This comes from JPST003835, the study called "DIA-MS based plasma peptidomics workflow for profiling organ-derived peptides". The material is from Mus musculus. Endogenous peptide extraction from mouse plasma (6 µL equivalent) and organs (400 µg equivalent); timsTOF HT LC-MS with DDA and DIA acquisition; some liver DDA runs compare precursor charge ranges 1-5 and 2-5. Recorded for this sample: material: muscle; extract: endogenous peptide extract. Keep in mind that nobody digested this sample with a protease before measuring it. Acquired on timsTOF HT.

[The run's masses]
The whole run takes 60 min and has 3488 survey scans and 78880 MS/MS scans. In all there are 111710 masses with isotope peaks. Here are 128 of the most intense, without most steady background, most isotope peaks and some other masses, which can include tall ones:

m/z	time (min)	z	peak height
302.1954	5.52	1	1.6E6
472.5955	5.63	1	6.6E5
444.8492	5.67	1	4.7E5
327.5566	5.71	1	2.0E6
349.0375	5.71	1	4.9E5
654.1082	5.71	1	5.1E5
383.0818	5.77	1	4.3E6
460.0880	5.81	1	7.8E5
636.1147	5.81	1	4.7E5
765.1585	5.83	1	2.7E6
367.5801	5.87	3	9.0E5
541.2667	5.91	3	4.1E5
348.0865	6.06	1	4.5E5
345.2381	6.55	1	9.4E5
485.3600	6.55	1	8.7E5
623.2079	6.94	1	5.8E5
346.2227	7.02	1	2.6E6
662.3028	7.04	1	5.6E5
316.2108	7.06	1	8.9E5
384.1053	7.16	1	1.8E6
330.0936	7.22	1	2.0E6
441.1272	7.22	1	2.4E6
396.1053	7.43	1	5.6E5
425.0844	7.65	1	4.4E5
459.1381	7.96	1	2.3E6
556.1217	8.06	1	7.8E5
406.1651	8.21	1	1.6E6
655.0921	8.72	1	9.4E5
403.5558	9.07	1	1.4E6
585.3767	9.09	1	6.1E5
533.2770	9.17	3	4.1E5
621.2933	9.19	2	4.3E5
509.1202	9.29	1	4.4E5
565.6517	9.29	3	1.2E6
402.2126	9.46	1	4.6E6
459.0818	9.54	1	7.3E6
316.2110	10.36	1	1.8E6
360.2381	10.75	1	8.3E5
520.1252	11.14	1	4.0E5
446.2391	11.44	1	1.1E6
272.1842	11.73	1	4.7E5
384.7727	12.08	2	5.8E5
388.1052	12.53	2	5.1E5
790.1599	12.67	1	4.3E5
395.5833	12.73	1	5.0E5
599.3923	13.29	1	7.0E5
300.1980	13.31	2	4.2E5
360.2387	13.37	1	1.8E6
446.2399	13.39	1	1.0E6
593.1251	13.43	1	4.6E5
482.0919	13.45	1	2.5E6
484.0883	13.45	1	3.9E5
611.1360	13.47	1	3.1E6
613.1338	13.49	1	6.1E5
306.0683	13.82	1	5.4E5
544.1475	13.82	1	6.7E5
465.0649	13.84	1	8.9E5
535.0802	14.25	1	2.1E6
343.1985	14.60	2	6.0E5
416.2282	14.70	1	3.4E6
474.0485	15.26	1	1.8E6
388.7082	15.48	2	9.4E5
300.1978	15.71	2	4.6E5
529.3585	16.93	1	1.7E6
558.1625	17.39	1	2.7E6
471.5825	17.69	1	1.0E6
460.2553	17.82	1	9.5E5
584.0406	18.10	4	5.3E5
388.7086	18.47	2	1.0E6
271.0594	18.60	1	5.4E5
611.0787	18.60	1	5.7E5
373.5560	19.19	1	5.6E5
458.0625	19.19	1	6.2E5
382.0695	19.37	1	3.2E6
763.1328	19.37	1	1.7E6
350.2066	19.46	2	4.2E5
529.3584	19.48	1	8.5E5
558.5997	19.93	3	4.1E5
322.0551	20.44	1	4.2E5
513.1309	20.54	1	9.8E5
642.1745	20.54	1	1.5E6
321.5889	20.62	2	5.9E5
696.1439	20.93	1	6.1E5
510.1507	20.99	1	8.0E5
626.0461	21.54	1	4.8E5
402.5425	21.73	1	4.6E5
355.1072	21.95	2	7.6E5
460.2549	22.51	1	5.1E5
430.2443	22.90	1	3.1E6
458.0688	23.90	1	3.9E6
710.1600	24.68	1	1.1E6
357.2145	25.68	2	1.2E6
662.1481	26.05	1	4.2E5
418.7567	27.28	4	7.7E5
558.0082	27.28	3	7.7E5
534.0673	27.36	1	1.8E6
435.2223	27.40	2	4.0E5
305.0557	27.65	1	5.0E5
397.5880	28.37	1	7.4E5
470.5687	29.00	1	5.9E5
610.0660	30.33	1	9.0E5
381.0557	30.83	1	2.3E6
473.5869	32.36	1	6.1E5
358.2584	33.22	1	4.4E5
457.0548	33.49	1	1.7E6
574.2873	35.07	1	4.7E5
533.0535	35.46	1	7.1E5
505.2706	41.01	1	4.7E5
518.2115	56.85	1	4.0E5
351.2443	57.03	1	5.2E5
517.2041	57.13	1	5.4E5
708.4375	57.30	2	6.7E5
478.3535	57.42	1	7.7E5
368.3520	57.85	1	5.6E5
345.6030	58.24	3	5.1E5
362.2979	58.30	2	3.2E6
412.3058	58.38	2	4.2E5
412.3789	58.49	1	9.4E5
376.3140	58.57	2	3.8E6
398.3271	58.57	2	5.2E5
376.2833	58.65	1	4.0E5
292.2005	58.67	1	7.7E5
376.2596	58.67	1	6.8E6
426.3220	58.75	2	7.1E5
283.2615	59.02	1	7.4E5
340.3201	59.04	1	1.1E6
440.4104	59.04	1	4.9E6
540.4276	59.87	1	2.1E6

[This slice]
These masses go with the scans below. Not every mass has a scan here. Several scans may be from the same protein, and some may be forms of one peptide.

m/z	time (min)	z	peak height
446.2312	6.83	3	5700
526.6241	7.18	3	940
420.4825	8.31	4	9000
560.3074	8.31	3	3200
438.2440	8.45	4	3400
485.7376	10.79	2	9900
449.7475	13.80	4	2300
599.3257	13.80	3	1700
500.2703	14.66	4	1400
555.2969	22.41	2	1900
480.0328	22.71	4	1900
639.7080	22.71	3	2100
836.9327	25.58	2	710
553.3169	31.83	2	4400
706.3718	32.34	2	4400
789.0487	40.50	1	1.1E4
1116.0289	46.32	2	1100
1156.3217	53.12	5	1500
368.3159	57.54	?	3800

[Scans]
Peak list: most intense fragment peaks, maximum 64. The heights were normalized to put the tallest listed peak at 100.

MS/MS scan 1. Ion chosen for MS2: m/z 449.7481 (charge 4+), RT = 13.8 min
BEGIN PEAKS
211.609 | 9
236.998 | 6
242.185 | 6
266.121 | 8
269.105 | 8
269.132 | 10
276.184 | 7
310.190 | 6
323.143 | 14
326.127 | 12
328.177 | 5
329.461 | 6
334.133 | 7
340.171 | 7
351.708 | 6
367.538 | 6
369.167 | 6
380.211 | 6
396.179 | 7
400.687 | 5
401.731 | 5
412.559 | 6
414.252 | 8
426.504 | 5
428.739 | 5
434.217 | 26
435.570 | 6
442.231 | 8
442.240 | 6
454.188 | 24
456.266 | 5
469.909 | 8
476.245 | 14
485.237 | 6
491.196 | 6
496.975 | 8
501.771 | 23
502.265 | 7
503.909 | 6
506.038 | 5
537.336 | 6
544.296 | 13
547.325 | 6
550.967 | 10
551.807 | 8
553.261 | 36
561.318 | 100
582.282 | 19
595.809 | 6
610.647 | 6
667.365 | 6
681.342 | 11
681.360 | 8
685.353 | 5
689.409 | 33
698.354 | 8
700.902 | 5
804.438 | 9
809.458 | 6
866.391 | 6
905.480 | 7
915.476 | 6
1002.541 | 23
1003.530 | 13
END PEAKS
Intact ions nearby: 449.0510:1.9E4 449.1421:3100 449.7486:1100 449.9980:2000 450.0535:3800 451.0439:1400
Candidate sequences:
* IKGAGHMVPTDKPRAAF, probability 99%
Protein: Lysosomal protective protein (Ctsa, P16675)
Fragment matches:
y5: 561.318
y6: 689.409
y9²⁺: 501.771
y9: 1002.541
internal-GAGH: 323.143
y13³⁺: 476.245
b16³⁺: 544.296
internal-GHM: 326.127
y7: 804.438
internal-PTDK: 442.231
y8: 905.480
b2: 242.185
b12³⁺: 412.559
y12²⁺: 685.353

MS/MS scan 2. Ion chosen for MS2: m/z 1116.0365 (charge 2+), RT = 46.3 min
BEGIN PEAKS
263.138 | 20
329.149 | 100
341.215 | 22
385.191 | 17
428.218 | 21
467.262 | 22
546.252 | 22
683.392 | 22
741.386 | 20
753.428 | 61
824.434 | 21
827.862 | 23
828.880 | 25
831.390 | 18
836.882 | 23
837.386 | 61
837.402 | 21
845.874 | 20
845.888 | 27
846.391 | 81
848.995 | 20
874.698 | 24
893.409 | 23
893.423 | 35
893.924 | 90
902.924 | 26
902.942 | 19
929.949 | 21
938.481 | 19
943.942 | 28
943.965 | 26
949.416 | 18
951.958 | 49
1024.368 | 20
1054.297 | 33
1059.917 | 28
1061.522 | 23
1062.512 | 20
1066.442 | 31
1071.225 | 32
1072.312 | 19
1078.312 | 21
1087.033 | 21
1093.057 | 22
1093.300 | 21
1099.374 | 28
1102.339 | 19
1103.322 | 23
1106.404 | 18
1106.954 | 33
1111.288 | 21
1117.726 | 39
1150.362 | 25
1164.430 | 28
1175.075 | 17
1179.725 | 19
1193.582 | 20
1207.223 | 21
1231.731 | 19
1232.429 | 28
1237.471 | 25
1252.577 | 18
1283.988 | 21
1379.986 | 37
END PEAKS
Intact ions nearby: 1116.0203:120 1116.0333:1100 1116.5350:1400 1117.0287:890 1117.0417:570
Candidate sequences:
* GLAVGNGLASYEQNDNSLVYF, probability 60%
Protein: Lysosomal protective protein (Ctsa, P16675), if the peptide is right
Fragment matches:
y2: 329.149
b9: 753.428
b4: 341.215
y3: 428.218

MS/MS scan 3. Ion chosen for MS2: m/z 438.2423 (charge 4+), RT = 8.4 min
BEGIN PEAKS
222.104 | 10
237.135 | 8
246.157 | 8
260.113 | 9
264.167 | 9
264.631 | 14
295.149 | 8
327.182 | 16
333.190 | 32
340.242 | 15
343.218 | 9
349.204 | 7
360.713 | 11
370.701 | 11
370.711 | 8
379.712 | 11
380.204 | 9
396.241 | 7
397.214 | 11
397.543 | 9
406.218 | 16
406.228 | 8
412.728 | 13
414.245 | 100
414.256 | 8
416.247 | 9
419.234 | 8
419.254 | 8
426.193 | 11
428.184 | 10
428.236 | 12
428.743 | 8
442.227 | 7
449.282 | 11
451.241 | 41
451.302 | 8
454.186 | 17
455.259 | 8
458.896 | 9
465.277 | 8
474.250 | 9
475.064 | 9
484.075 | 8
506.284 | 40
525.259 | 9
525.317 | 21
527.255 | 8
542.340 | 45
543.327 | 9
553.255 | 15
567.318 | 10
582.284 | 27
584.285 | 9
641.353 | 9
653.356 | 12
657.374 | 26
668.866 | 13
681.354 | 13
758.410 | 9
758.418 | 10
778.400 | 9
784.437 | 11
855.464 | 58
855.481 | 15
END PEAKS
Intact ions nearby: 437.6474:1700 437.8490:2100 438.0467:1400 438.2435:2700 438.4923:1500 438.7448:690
Candidate sequences:
* TIKGAGHMVPTDKPRAA, probability 90%
Protein: Lysosomal protective protein (Ctsa, P16675)
Fragment matches:
y4: 414.245
y8: 855.464
y5: 542.340
b7²⁺: 333.190
y6: 657.374
y5-NH3: 525.317
b13²⁺: 668.866
y8²⁺: 428.236
y7²⁺: 379.712
y4-NH3: 397.214
y7: 758.418
b8-H2O: 778.400
y8-H2O²⁺: 419.234
y7-H2O²⁺: 370.711
internal-PTDK: 442.227

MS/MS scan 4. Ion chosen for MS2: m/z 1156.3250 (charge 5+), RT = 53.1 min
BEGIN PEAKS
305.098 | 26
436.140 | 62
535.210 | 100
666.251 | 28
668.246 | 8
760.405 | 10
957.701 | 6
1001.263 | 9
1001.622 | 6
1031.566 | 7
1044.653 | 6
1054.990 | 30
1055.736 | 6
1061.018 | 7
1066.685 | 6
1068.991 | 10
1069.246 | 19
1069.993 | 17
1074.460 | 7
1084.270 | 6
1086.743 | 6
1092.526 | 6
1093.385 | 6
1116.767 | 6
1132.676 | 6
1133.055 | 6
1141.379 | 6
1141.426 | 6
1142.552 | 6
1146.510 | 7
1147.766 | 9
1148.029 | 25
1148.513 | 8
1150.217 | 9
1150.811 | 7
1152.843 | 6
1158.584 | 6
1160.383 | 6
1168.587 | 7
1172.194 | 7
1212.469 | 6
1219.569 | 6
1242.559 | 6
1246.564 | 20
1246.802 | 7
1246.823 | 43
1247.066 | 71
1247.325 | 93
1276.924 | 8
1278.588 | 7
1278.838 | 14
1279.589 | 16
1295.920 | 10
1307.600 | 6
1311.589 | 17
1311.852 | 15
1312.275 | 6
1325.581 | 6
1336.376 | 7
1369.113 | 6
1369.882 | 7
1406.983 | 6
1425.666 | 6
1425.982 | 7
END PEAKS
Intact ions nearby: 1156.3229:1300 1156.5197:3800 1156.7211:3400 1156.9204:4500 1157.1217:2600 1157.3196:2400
Candidate sequences: no reliable match

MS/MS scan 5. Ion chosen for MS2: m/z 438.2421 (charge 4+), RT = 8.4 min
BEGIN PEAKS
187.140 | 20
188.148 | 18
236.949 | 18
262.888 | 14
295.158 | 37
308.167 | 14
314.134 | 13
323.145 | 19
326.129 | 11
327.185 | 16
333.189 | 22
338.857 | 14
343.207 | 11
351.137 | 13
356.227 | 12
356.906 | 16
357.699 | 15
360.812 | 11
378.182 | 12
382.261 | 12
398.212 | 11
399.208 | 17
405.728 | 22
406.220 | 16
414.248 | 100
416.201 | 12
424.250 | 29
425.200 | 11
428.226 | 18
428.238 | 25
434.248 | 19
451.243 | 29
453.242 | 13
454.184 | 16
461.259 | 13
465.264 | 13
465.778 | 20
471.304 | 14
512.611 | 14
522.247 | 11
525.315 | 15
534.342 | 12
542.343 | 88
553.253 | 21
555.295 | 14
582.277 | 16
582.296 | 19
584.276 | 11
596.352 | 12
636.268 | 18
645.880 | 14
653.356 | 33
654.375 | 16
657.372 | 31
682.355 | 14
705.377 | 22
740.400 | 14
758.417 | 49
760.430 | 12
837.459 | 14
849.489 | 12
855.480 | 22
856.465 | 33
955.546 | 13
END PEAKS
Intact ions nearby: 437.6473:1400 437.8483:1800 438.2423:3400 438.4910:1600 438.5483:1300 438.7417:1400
The same precursor as scan 3 and at about the same time. Recurring here: scan 3's b7²⁺, y4, y5, y6, y7, y8 and y8²⁺.
Candidate sequences:
* TIKGAGHMVPTDKPRAA, probability 90%
Protein: Lysosomal protective protein (Ctsa, P16675)
Fragment matches:
y4: 414.248
y5: 542.343
y7: 758.417
y6: 657.372
y8²⁺: 428.238
b7²⁺: 333.189
y8: 855.480
internal-GAGH: 323.145
y5-NH3: 525.315
y15³⁺: 512.611
y7-H2O: 740.400
y8-H2O: 837.459
internal-PTD: 314.134
internal-GHMV: 425.200
internal-GHM: 326.129

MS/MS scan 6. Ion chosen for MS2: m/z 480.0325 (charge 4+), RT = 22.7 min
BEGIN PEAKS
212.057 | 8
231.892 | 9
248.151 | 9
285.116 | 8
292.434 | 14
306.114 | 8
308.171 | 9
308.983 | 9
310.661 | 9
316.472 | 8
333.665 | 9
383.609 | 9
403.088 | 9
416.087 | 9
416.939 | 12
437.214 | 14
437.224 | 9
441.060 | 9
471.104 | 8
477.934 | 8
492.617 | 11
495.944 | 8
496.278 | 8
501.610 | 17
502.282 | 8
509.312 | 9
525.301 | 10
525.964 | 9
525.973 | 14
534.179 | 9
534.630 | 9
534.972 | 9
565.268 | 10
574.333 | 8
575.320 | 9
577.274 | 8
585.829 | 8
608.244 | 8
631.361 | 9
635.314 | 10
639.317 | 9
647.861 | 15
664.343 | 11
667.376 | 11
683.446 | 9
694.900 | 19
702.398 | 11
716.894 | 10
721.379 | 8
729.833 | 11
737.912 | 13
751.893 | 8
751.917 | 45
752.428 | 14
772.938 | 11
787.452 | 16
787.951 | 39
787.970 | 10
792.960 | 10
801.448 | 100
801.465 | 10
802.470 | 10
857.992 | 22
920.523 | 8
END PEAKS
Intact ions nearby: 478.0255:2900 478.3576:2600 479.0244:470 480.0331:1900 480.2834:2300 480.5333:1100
Candidate sequences:
* GIHEQVQKARLQGGVLLA, probability 99%
Protein: Lysosomal acid phosphatase (Acp2, P24638)
Fragment matches:
b15²⁺: 801.448
b14²⁺: 751.917
b16²⁺: 857.992
b12²⁺: 694.900
b14³⁺: 501.610
b4: 437.214
b6: 664.343
b5: 565.268
b15³⁺: 534.630
b3: 308.171
b9²⁺: 496.278

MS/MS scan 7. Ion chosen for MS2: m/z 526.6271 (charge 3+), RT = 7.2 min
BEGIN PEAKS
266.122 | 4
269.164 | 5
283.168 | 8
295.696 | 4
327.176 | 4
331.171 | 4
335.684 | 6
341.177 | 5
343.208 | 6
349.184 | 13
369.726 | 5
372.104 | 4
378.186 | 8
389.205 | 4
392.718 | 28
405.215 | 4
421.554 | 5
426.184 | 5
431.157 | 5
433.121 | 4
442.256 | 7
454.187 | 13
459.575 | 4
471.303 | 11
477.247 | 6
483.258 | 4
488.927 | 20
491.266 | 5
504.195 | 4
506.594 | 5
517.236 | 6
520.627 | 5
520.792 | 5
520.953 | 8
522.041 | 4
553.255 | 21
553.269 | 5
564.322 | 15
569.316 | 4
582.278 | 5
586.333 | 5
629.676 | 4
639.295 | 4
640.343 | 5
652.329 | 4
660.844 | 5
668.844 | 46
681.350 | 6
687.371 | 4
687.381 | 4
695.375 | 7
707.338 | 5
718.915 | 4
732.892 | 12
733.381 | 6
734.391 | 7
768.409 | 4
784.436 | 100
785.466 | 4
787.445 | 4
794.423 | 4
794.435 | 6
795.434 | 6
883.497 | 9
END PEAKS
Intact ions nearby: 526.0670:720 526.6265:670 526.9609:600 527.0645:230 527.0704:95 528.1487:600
Compared with scan 1, this peptide measures about 218.10 Da lighter. Moved by the same mass: that scan's y5 to 343.208 (y3 here), y6 to 471.303 (y4 here), y7 to 586.333 (y5 here), y8 to 687.381 (y6 here), y9 to 784.436 (y7 here).
Candidate sequences:
* IKGAGHMVPTDKPRA, probability 99%
Protein: Lysosomal protective protein (Ctsa, P16675)
Fragment matches:
y7: 784.436
y13²⁺: 668.844
y7²⁺: 392.718
y14³⁺: 488.927
b6: 564.322
y14²⁺: 732.892
y4: 471.303
y8: 883.497
prec-NH3³⁺: 520.953
b7: 695.375
y8²⁺: 442.256
b8 M+1: 795.434
y6-NH3²⁺: 335.684
b8: 794.435
y3: 343.208
y5: 586.333
y12²⁺: 640.343
prec-H2O³⁺: 520.627
b8-NH3²⁺: 389.205
y6: 687.381

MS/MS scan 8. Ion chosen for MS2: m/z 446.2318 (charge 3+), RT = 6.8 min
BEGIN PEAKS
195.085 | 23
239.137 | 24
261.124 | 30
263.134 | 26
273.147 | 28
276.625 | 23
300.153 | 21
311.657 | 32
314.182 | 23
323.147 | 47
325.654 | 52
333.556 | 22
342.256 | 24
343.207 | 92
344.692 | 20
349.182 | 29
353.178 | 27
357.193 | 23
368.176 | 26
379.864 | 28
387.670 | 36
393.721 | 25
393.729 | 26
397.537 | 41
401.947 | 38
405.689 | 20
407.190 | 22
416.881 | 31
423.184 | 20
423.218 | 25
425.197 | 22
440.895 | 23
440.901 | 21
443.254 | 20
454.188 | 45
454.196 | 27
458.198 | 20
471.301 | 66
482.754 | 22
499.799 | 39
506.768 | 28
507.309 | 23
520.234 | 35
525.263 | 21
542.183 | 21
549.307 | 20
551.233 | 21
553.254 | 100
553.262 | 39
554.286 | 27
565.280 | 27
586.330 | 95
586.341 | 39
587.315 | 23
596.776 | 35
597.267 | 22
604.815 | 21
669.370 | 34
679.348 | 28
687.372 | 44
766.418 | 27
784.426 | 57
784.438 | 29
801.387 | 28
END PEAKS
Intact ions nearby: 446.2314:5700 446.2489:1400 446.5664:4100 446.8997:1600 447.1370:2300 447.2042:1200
Compared with scan 7, this peptide measures about 241.19 Da lighter. Shared peaks include scan 7's y3, y4, y5, y6 and y7. Shifted by that mass: scan 7's b7 to 454.188 (b5 here), b8 to 553.254 (b6 here).
Candidate sequences:
* GAGHMVPTDKPRA, probability 99%
Protein: Lysosomal protective protein (Ctsa, P16675)
Fragment matches:
b6: 553.254
y5: 586.330
y3: 343.207
y4: 471.301
y7: 784.426
b7²⁺: 325.654
b4: 323.147
b5: 454.188
y6: 687.372
y6-H2O: 669.370
y7-H2O: 766.418
internal-HMV: 368.176
internal-GHMV: 425.197
y11²⁺: 604.815

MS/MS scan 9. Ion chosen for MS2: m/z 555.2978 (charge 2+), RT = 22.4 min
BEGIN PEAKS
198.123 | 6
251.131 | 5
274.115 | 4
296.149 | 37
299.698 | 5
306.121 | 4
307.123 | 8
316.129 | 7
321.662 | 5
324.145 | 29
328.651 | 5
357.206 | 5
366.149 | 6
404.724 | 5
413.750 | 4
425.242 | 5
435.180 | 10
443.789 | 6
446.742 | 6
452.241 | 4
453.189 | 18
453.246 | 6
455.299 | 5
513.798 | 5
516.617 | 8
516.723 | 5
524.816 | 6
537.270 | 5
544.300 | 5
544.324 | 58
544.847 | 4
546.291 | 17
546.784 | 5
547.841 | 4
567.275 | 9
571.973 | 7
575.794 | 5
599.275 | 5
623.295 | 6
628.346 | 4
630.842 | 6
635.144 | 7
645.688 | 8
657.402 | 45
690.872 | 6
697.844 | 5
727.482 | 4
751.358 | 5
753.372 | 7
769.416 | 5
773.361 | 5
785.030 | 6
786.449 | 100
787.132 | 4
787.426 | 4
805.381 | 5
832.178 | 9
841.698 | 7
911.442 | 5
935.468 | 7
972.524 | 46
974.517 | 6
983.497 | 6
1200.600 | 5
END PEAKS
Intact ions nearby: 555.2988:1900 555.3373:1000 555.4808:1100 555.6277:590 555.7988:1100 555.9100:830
Candidate sequences:
* HWELGQALR, probability 99%
Protein: Lysosomal acid phosphatase (Acp2, P24638)
Fragment matches:
y7: 786.449
y5: 544.324
y8: 972.524
y6: 657.402
a2: 296.149
b2: 324.145
b3: 453.189
prec-H2O²⁺: 546.291
b3-H2O: 435.180
b8: 935.468
internal-WE: 316.129
b5: 623.295
b6: 751.358
prec-NH3²⁺: 546.784
y7-NH3: 769.416

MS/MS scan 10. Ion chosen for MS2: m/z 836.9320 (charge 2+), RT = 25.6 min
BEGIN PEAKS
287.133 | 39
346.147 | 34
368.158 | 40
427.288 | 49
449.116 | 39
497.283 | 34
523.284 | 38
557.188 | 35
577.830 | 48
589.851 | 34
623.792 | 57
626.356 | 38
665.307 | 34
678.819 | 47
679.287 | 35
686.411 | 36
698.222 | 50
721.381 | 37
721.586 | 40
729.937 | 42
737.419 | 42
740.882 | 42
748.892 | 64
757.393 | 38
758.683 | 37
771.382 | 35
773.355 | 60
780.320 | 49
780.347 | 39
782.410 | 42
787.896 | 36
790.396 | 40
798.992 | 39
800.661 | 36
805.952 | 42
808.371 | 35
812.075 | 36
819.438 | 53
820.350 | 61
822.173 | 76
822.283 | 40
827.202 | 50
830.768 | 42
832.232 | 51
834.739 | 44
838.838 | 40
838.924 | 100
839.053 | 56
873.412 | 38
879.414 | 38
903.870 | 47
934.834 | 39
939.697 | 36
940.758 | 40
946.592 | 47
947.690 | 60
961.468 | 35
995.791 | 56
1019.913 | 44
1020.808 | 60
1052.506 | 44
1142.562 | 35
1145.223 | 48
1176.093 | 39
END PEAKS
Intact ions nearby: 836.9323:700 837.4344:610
Candidate sequences:
* FVESQNDPKNSPVVL, probability 60%
Protein: Lysosomal protective protein (Ctsa, P16675), if the peptide is right
Fragment matches:
b7: 820.350
b11²⁺: 623.792
y4: 427.288
b14²⁺: 771.382

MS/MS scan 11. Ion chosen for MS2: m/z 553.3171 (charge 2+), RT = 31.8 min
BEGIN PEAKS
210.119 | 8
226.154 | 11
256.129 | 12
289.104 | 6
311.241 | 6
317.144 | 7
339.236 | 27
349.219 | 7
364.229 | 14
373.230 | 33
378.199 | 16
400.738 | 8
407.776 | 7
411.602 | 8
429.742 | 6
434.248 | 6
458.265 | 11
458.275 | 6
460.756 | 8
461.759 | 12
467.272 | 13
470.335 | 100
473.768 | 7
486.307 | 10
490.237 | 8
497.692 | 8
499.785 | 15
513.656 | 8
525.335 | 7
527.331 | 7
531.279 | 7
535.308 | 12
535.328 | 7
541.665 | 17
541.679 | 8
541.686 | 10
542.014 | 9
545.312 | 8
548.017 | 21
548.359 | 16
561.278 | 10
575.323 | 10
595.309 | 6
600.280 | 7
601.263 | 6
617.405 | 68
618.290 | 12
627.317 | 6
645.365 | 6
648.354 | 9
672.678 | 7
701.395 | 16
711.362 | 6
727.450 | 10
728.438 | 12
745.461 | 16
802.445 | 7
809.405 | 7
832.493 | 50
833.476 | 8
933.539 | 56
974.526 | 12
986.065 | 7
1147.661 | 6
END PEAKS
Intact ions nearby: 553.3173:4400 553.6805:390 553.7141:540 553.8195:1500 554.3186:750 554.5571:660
Candidate sequences:
* ATTSQFPKLL, probability 99%
Protein: Lysosomal acid phosphatase (Acp2, P24638)
Fragment matches:
y4: 470.335
y5: 617.405
y8: 933.539
y7: 832.493
y6²⁺: 373.230
internal-PKL: 339.236
y6: 745.461
y8²⁺: 467.272
y6-NH3: 728.438
b3-H2O: 256.129
b6-H2O: 618.290
b9: 974.526
internal-PK: 226.154
y8-H2O²⁺: 458.265
internal-FPKL: 486.307
internal-TSQ: 317.144

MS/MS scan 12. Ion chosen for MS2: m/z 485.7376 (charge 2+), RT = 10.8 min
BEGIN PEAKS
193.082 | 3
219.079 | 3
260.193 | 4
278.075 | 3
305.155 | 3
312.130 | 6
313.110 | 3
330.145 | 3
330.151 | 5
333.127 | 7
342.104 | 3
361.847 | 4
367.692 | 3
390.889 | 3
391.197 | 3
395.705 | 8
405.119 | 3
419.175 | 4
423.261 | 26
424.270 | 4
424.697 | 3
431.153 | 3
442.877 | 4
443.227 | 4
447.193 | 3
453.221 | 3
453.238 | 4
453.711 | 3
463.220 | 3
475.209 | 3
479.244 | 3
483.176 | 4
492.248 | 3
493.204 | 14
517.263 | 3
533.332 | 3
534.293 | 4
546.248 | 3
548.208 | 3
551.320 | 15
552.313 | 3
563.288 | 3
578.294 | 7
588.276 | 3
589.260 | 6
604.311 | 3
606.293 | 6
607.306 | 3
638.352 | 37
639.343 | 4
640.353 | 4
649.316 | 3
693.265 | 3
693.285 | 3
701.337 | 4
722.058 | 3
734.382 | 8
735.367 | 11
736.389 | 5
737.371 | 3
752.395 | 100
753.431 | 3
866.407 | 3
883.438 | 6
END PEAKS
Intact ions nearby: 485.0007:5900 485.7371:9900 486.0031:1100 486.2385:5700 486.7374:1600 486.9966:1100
Candidate sequences:
* SMNSQYLK, probability 99%
Protein: Lysosomal protective protein (Ctsa, P16675)
Fragment matches:
y6: 752.395
y5: 638.352
y3: 423.261
y4: 551.320
internal-NSQY: 493.204
y6-NH3: 735.367
y6-H2O: 734.382
b3: 333.127
y7: 883.438
y4-NH3: 534.293
y2: 260.193
b6-H2O: 693.265
b2: 219.079
b5: 548.208
y6-H2O²⁺: 367.692
y7-NH3: 866.407
internal-SQYL: 492.248

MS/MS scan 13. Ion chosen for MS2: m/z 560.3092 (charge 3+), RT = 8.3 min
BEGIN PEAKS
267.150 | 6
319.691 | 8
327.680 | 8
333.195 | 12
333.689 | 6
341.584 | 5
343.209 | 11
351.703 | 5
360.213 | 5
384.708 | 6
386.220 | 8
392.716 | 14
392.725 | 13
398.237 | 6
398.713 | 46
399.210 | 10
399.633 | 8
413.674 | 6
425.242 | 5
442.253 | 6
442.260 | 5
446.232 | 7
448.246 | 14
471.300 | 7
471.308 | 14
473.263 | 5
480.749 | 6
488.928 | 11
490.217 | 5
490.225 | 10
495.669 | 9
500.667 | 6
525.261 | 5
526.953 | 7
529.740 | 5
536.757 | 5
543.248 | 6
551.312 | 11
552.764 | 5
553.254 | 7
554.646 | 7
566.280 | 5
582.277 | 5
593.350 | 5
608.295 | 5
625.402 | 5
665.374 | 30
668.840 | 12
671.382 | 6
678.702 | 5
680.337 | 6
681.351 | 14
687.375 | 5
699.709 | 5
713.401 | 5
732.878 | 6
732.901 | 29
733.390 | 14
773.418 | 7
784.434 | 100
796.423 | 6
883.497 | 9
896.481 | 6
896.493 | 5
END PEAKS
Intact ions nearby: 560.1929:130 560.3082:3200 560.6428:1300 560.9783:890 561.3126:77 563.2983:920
Against scan 5, the neutral mass is about 71.03 Da lighter. Shared peaks include that scan's b7²⁺. Moved by the same mass, divided by the ion's charge: scan 5's y4 to 343.209 (y3 here), y7 to 687.375 (y6 here), y8 to 784.434 (y7 here), y8²⁺ to 392.716 (y7²⁺ here), y15³⁺ to 488.928 (y14³⁺ here).
Candidate sequences:
* TIKGAGHMVPTDKPRA, probability 99%
Protein: Lysosomal protective protein (Ctsa, P16675)
Fragment matches:
y7: 784.434
b8²⁺: 398.713
b7: 665.374
y14²⁺: 732.901
b9²⁺: 448.246
y7²⁺: 392.716
y13²⁺: 668.840
b7²⁺: 333.195
y3: 343.209
y14³⁺: 488.928
y8: 883.497
y13³⁺: 446.232
b5: 471.300
y8²⁺: 442.253
b8: 796.423
y6: 687.375

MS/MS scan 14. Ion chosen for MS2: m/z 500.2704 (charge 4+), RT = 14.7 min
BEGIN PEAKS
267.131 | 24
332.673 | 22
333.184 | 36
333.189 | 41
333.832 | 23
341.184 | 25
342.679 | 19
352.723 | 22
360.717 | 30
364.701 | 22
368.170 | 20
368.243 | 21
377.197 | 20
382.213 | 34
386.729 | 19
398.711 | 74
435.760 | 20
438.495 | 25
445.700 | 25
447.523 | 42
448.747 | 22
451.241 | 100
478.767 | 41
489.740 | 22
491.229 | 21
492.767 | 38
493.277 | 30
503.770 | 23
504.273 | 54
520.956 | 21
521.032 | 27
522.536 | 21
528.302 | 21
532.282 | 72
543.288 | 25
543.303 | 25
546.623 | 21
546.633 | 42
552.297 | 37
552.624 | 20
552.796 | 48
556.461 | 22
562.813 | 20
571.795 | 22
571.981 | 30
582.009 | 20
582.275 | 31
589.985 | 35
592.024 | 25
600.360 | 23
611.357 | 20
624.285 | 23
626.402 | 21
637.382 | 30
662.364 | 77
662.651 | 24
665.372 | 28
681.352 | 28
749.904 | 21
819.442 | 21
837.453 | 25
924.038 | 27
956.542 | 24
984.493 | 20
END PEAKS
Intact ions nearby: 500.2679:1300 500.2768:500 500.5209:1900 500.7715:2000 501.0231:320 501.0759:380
Relative to scan 3, this peptide measures about 248.11 Da heavier. Recurring here: that scan's b7²⁺. Shifted by that mass, divided by the ion's charge: that scan's y4 to 662.364 (y6 here), y7²⁺ to 503.770 (y9²⁺ here), y8²⁺ to 552.297 (y10²⁺ here).
Candidate sequences:
* TIKGAGHMVPTDKPRAAFT, probability 90%
Protein: Lysosomal protective protein (Ctsa, P16675)
Fragment matches:
y6: 662.364
b8²⁺: 398.711
y10²⁺ M+1: 552.796
b7²⁺: 333.189
y10²⁺: 552.297
a7: 637.382
b7: 665.372
y10-H2O²⁺: 543.288
y2: 267.131
y9²⁺: 503.770
y16³⁺: 552.624
y7-H2O²⁺: 386.729

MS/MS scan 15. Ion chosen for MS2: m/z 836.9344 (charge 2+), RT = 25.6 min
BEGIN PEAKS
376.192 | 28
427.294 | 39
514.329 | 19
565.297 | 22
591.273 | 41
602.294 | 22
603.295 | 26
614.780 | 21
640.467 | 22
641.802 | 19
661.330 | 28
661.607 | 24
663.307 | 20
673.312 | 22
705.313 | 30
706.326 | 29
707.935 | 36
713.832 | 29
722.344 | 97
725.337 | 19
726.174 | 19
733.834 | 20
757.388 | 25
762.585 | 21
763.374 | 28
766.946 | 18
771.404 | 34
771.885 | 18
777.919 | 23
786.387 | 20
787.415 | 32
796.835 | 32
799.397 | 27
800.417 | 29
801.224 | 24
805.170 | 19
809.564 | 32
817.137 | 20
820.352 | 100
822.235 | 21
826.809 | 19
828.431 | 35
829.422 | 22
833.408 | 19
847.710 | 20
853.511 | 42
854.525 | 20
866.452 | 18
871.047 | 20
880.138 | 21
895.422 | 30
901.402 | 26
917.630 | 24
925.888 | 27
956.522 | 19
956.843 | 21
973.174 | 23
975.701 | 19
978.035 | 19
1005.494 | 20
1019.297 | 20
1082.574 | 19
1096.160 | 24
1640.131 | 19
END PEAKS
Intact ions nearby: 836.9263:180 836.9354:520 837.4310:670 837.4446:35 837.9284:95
Candidate sequences:
* FVESQNDPKNSPVVL, probability 90%
Protein: Lysosomal protective protein (Ctsa, P16675)
Fragment matches:
b7: 820.352
y8: 853.511
b5: 591.273
y4: 427.294
prec-NH3²⁺: 828.431
b6: 705.313
b3: 376.192
b11-H2O²⁺: 614.780
b12-H2O²⁺: 663.307
y5: 514.329
y10: 1082.574

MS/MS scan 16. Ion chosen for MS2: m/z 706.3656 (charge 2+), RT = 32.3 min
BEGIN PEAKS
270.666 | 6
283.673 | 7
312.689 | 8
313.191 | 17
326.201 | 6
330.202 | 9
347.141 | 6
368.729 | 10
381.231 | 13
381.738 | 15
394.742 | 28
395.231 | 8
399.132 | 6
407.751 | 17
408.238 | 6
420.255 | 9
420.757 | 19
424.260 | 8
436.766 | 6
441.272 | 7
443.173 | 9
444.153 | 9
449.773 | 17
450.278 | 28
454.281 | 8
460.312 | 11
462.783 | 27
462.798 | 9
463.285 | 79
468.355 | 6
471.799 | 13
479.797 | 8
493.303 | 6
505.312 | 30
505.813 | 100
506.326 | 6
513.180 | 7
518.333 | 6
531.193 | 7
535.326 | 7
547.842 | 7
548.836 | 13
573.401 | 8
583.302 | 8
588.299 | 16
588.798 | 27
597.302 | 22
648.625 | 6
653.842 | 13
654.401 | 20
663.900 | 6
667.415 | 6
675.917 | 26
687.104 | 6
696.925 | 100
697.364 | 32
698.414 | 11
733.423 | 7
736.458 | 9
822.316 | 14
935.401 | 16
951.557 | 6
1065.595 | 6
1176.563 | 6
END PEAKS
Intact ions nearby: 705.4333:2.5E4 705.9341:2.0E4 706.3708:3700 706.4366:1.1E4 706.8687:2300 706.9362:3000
Candidate sequences:
* QSMNSQYLKLLS, probability 99%
Protein: Lysosomal protective protein (Ctsa, P16675)
Fragment matches:
prec-H2O²⁺: 697.364
b10-NH3²⁺: 588.798
b10²⁺: 597.302
b10-H2O²⁺: 588.299
b8-NH3: 935.401
b7-NH3: 822.316
b11²⁺: 653.842
y4: 460.312
y6²⁺: 368.729
y6: 736.458
b4-NH3: 444.153
b4-H2O: 443.173
y5: 573.401
b5-NH3: 531.193
internal-LKLL: 468.355
y9: 1065.595
y8: 951.557
b3: 347.141
b10-NH3: 1176.563
internal-YLKL: 518.333

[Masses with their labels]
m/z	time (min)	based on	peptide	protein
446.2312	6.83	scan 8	GAGHMVPTDKPRA	Ctsa
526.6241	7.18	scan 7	IKGAGHMVPTDKPRA	Ctsa
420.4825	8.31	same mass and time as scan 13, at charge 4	TIKGAGHMVPTDKPRA	Ctsa
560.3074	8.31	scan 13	TIKGAGHMVPTDKPRA	Ctsa
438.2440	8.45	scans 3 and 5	TIKGAGHMVPTDKPRAA	Ctsa
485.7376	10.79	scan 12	SMNSQYLK	Ctsa
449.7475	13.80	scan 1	IKGAGHMVPTDKPRAAF	Ctsa
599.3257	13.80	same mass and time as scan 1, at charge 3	IKGAGHMVPTDKPRAAF	Ctsa
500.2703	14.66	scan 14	TIKGAGHMVPTDKPRAAFT	Ctsa
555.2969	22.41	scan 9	HWELGQALR	Acp2
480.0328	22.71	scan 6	GIHEQVQKARLQGGVLLA	Acp2
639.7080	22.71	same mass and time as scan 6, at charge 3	GIHEQVQKARLQGGVLLA	Acp2
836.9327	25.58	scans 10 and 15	FVESQNDPKNSPVVL	Ctsa
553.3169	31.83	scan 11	ATTSQFPKLL	Acp2
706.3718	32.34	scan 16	QSMNSQYLKLLS	Ctsa
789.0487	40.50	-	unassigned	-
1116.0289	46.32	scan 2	GLAVGNGLASYEQNDNSLVYF (uncertain)	Ctsa, if the peptide is right
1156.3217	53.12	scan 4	unassigned	-
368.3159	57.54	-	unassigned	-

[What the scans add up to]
- Scans 1, 3, 5, 7, 8, 12, 13, 14, 15 and 16: 9 peptides of Lysosomal protective protein (Ctsa, P16675). These scans cover residues 61-75, 369-380 and 445-463 of its 474 residues. Scans 2 and 10 may belong here too.
- Scans 6, 9 and 11: 3 peptides of Lysosomal acid phosphatase (Acp2, P24638). These scans cover residues 76-84, 245-262 and 272-281 of its 423 residues.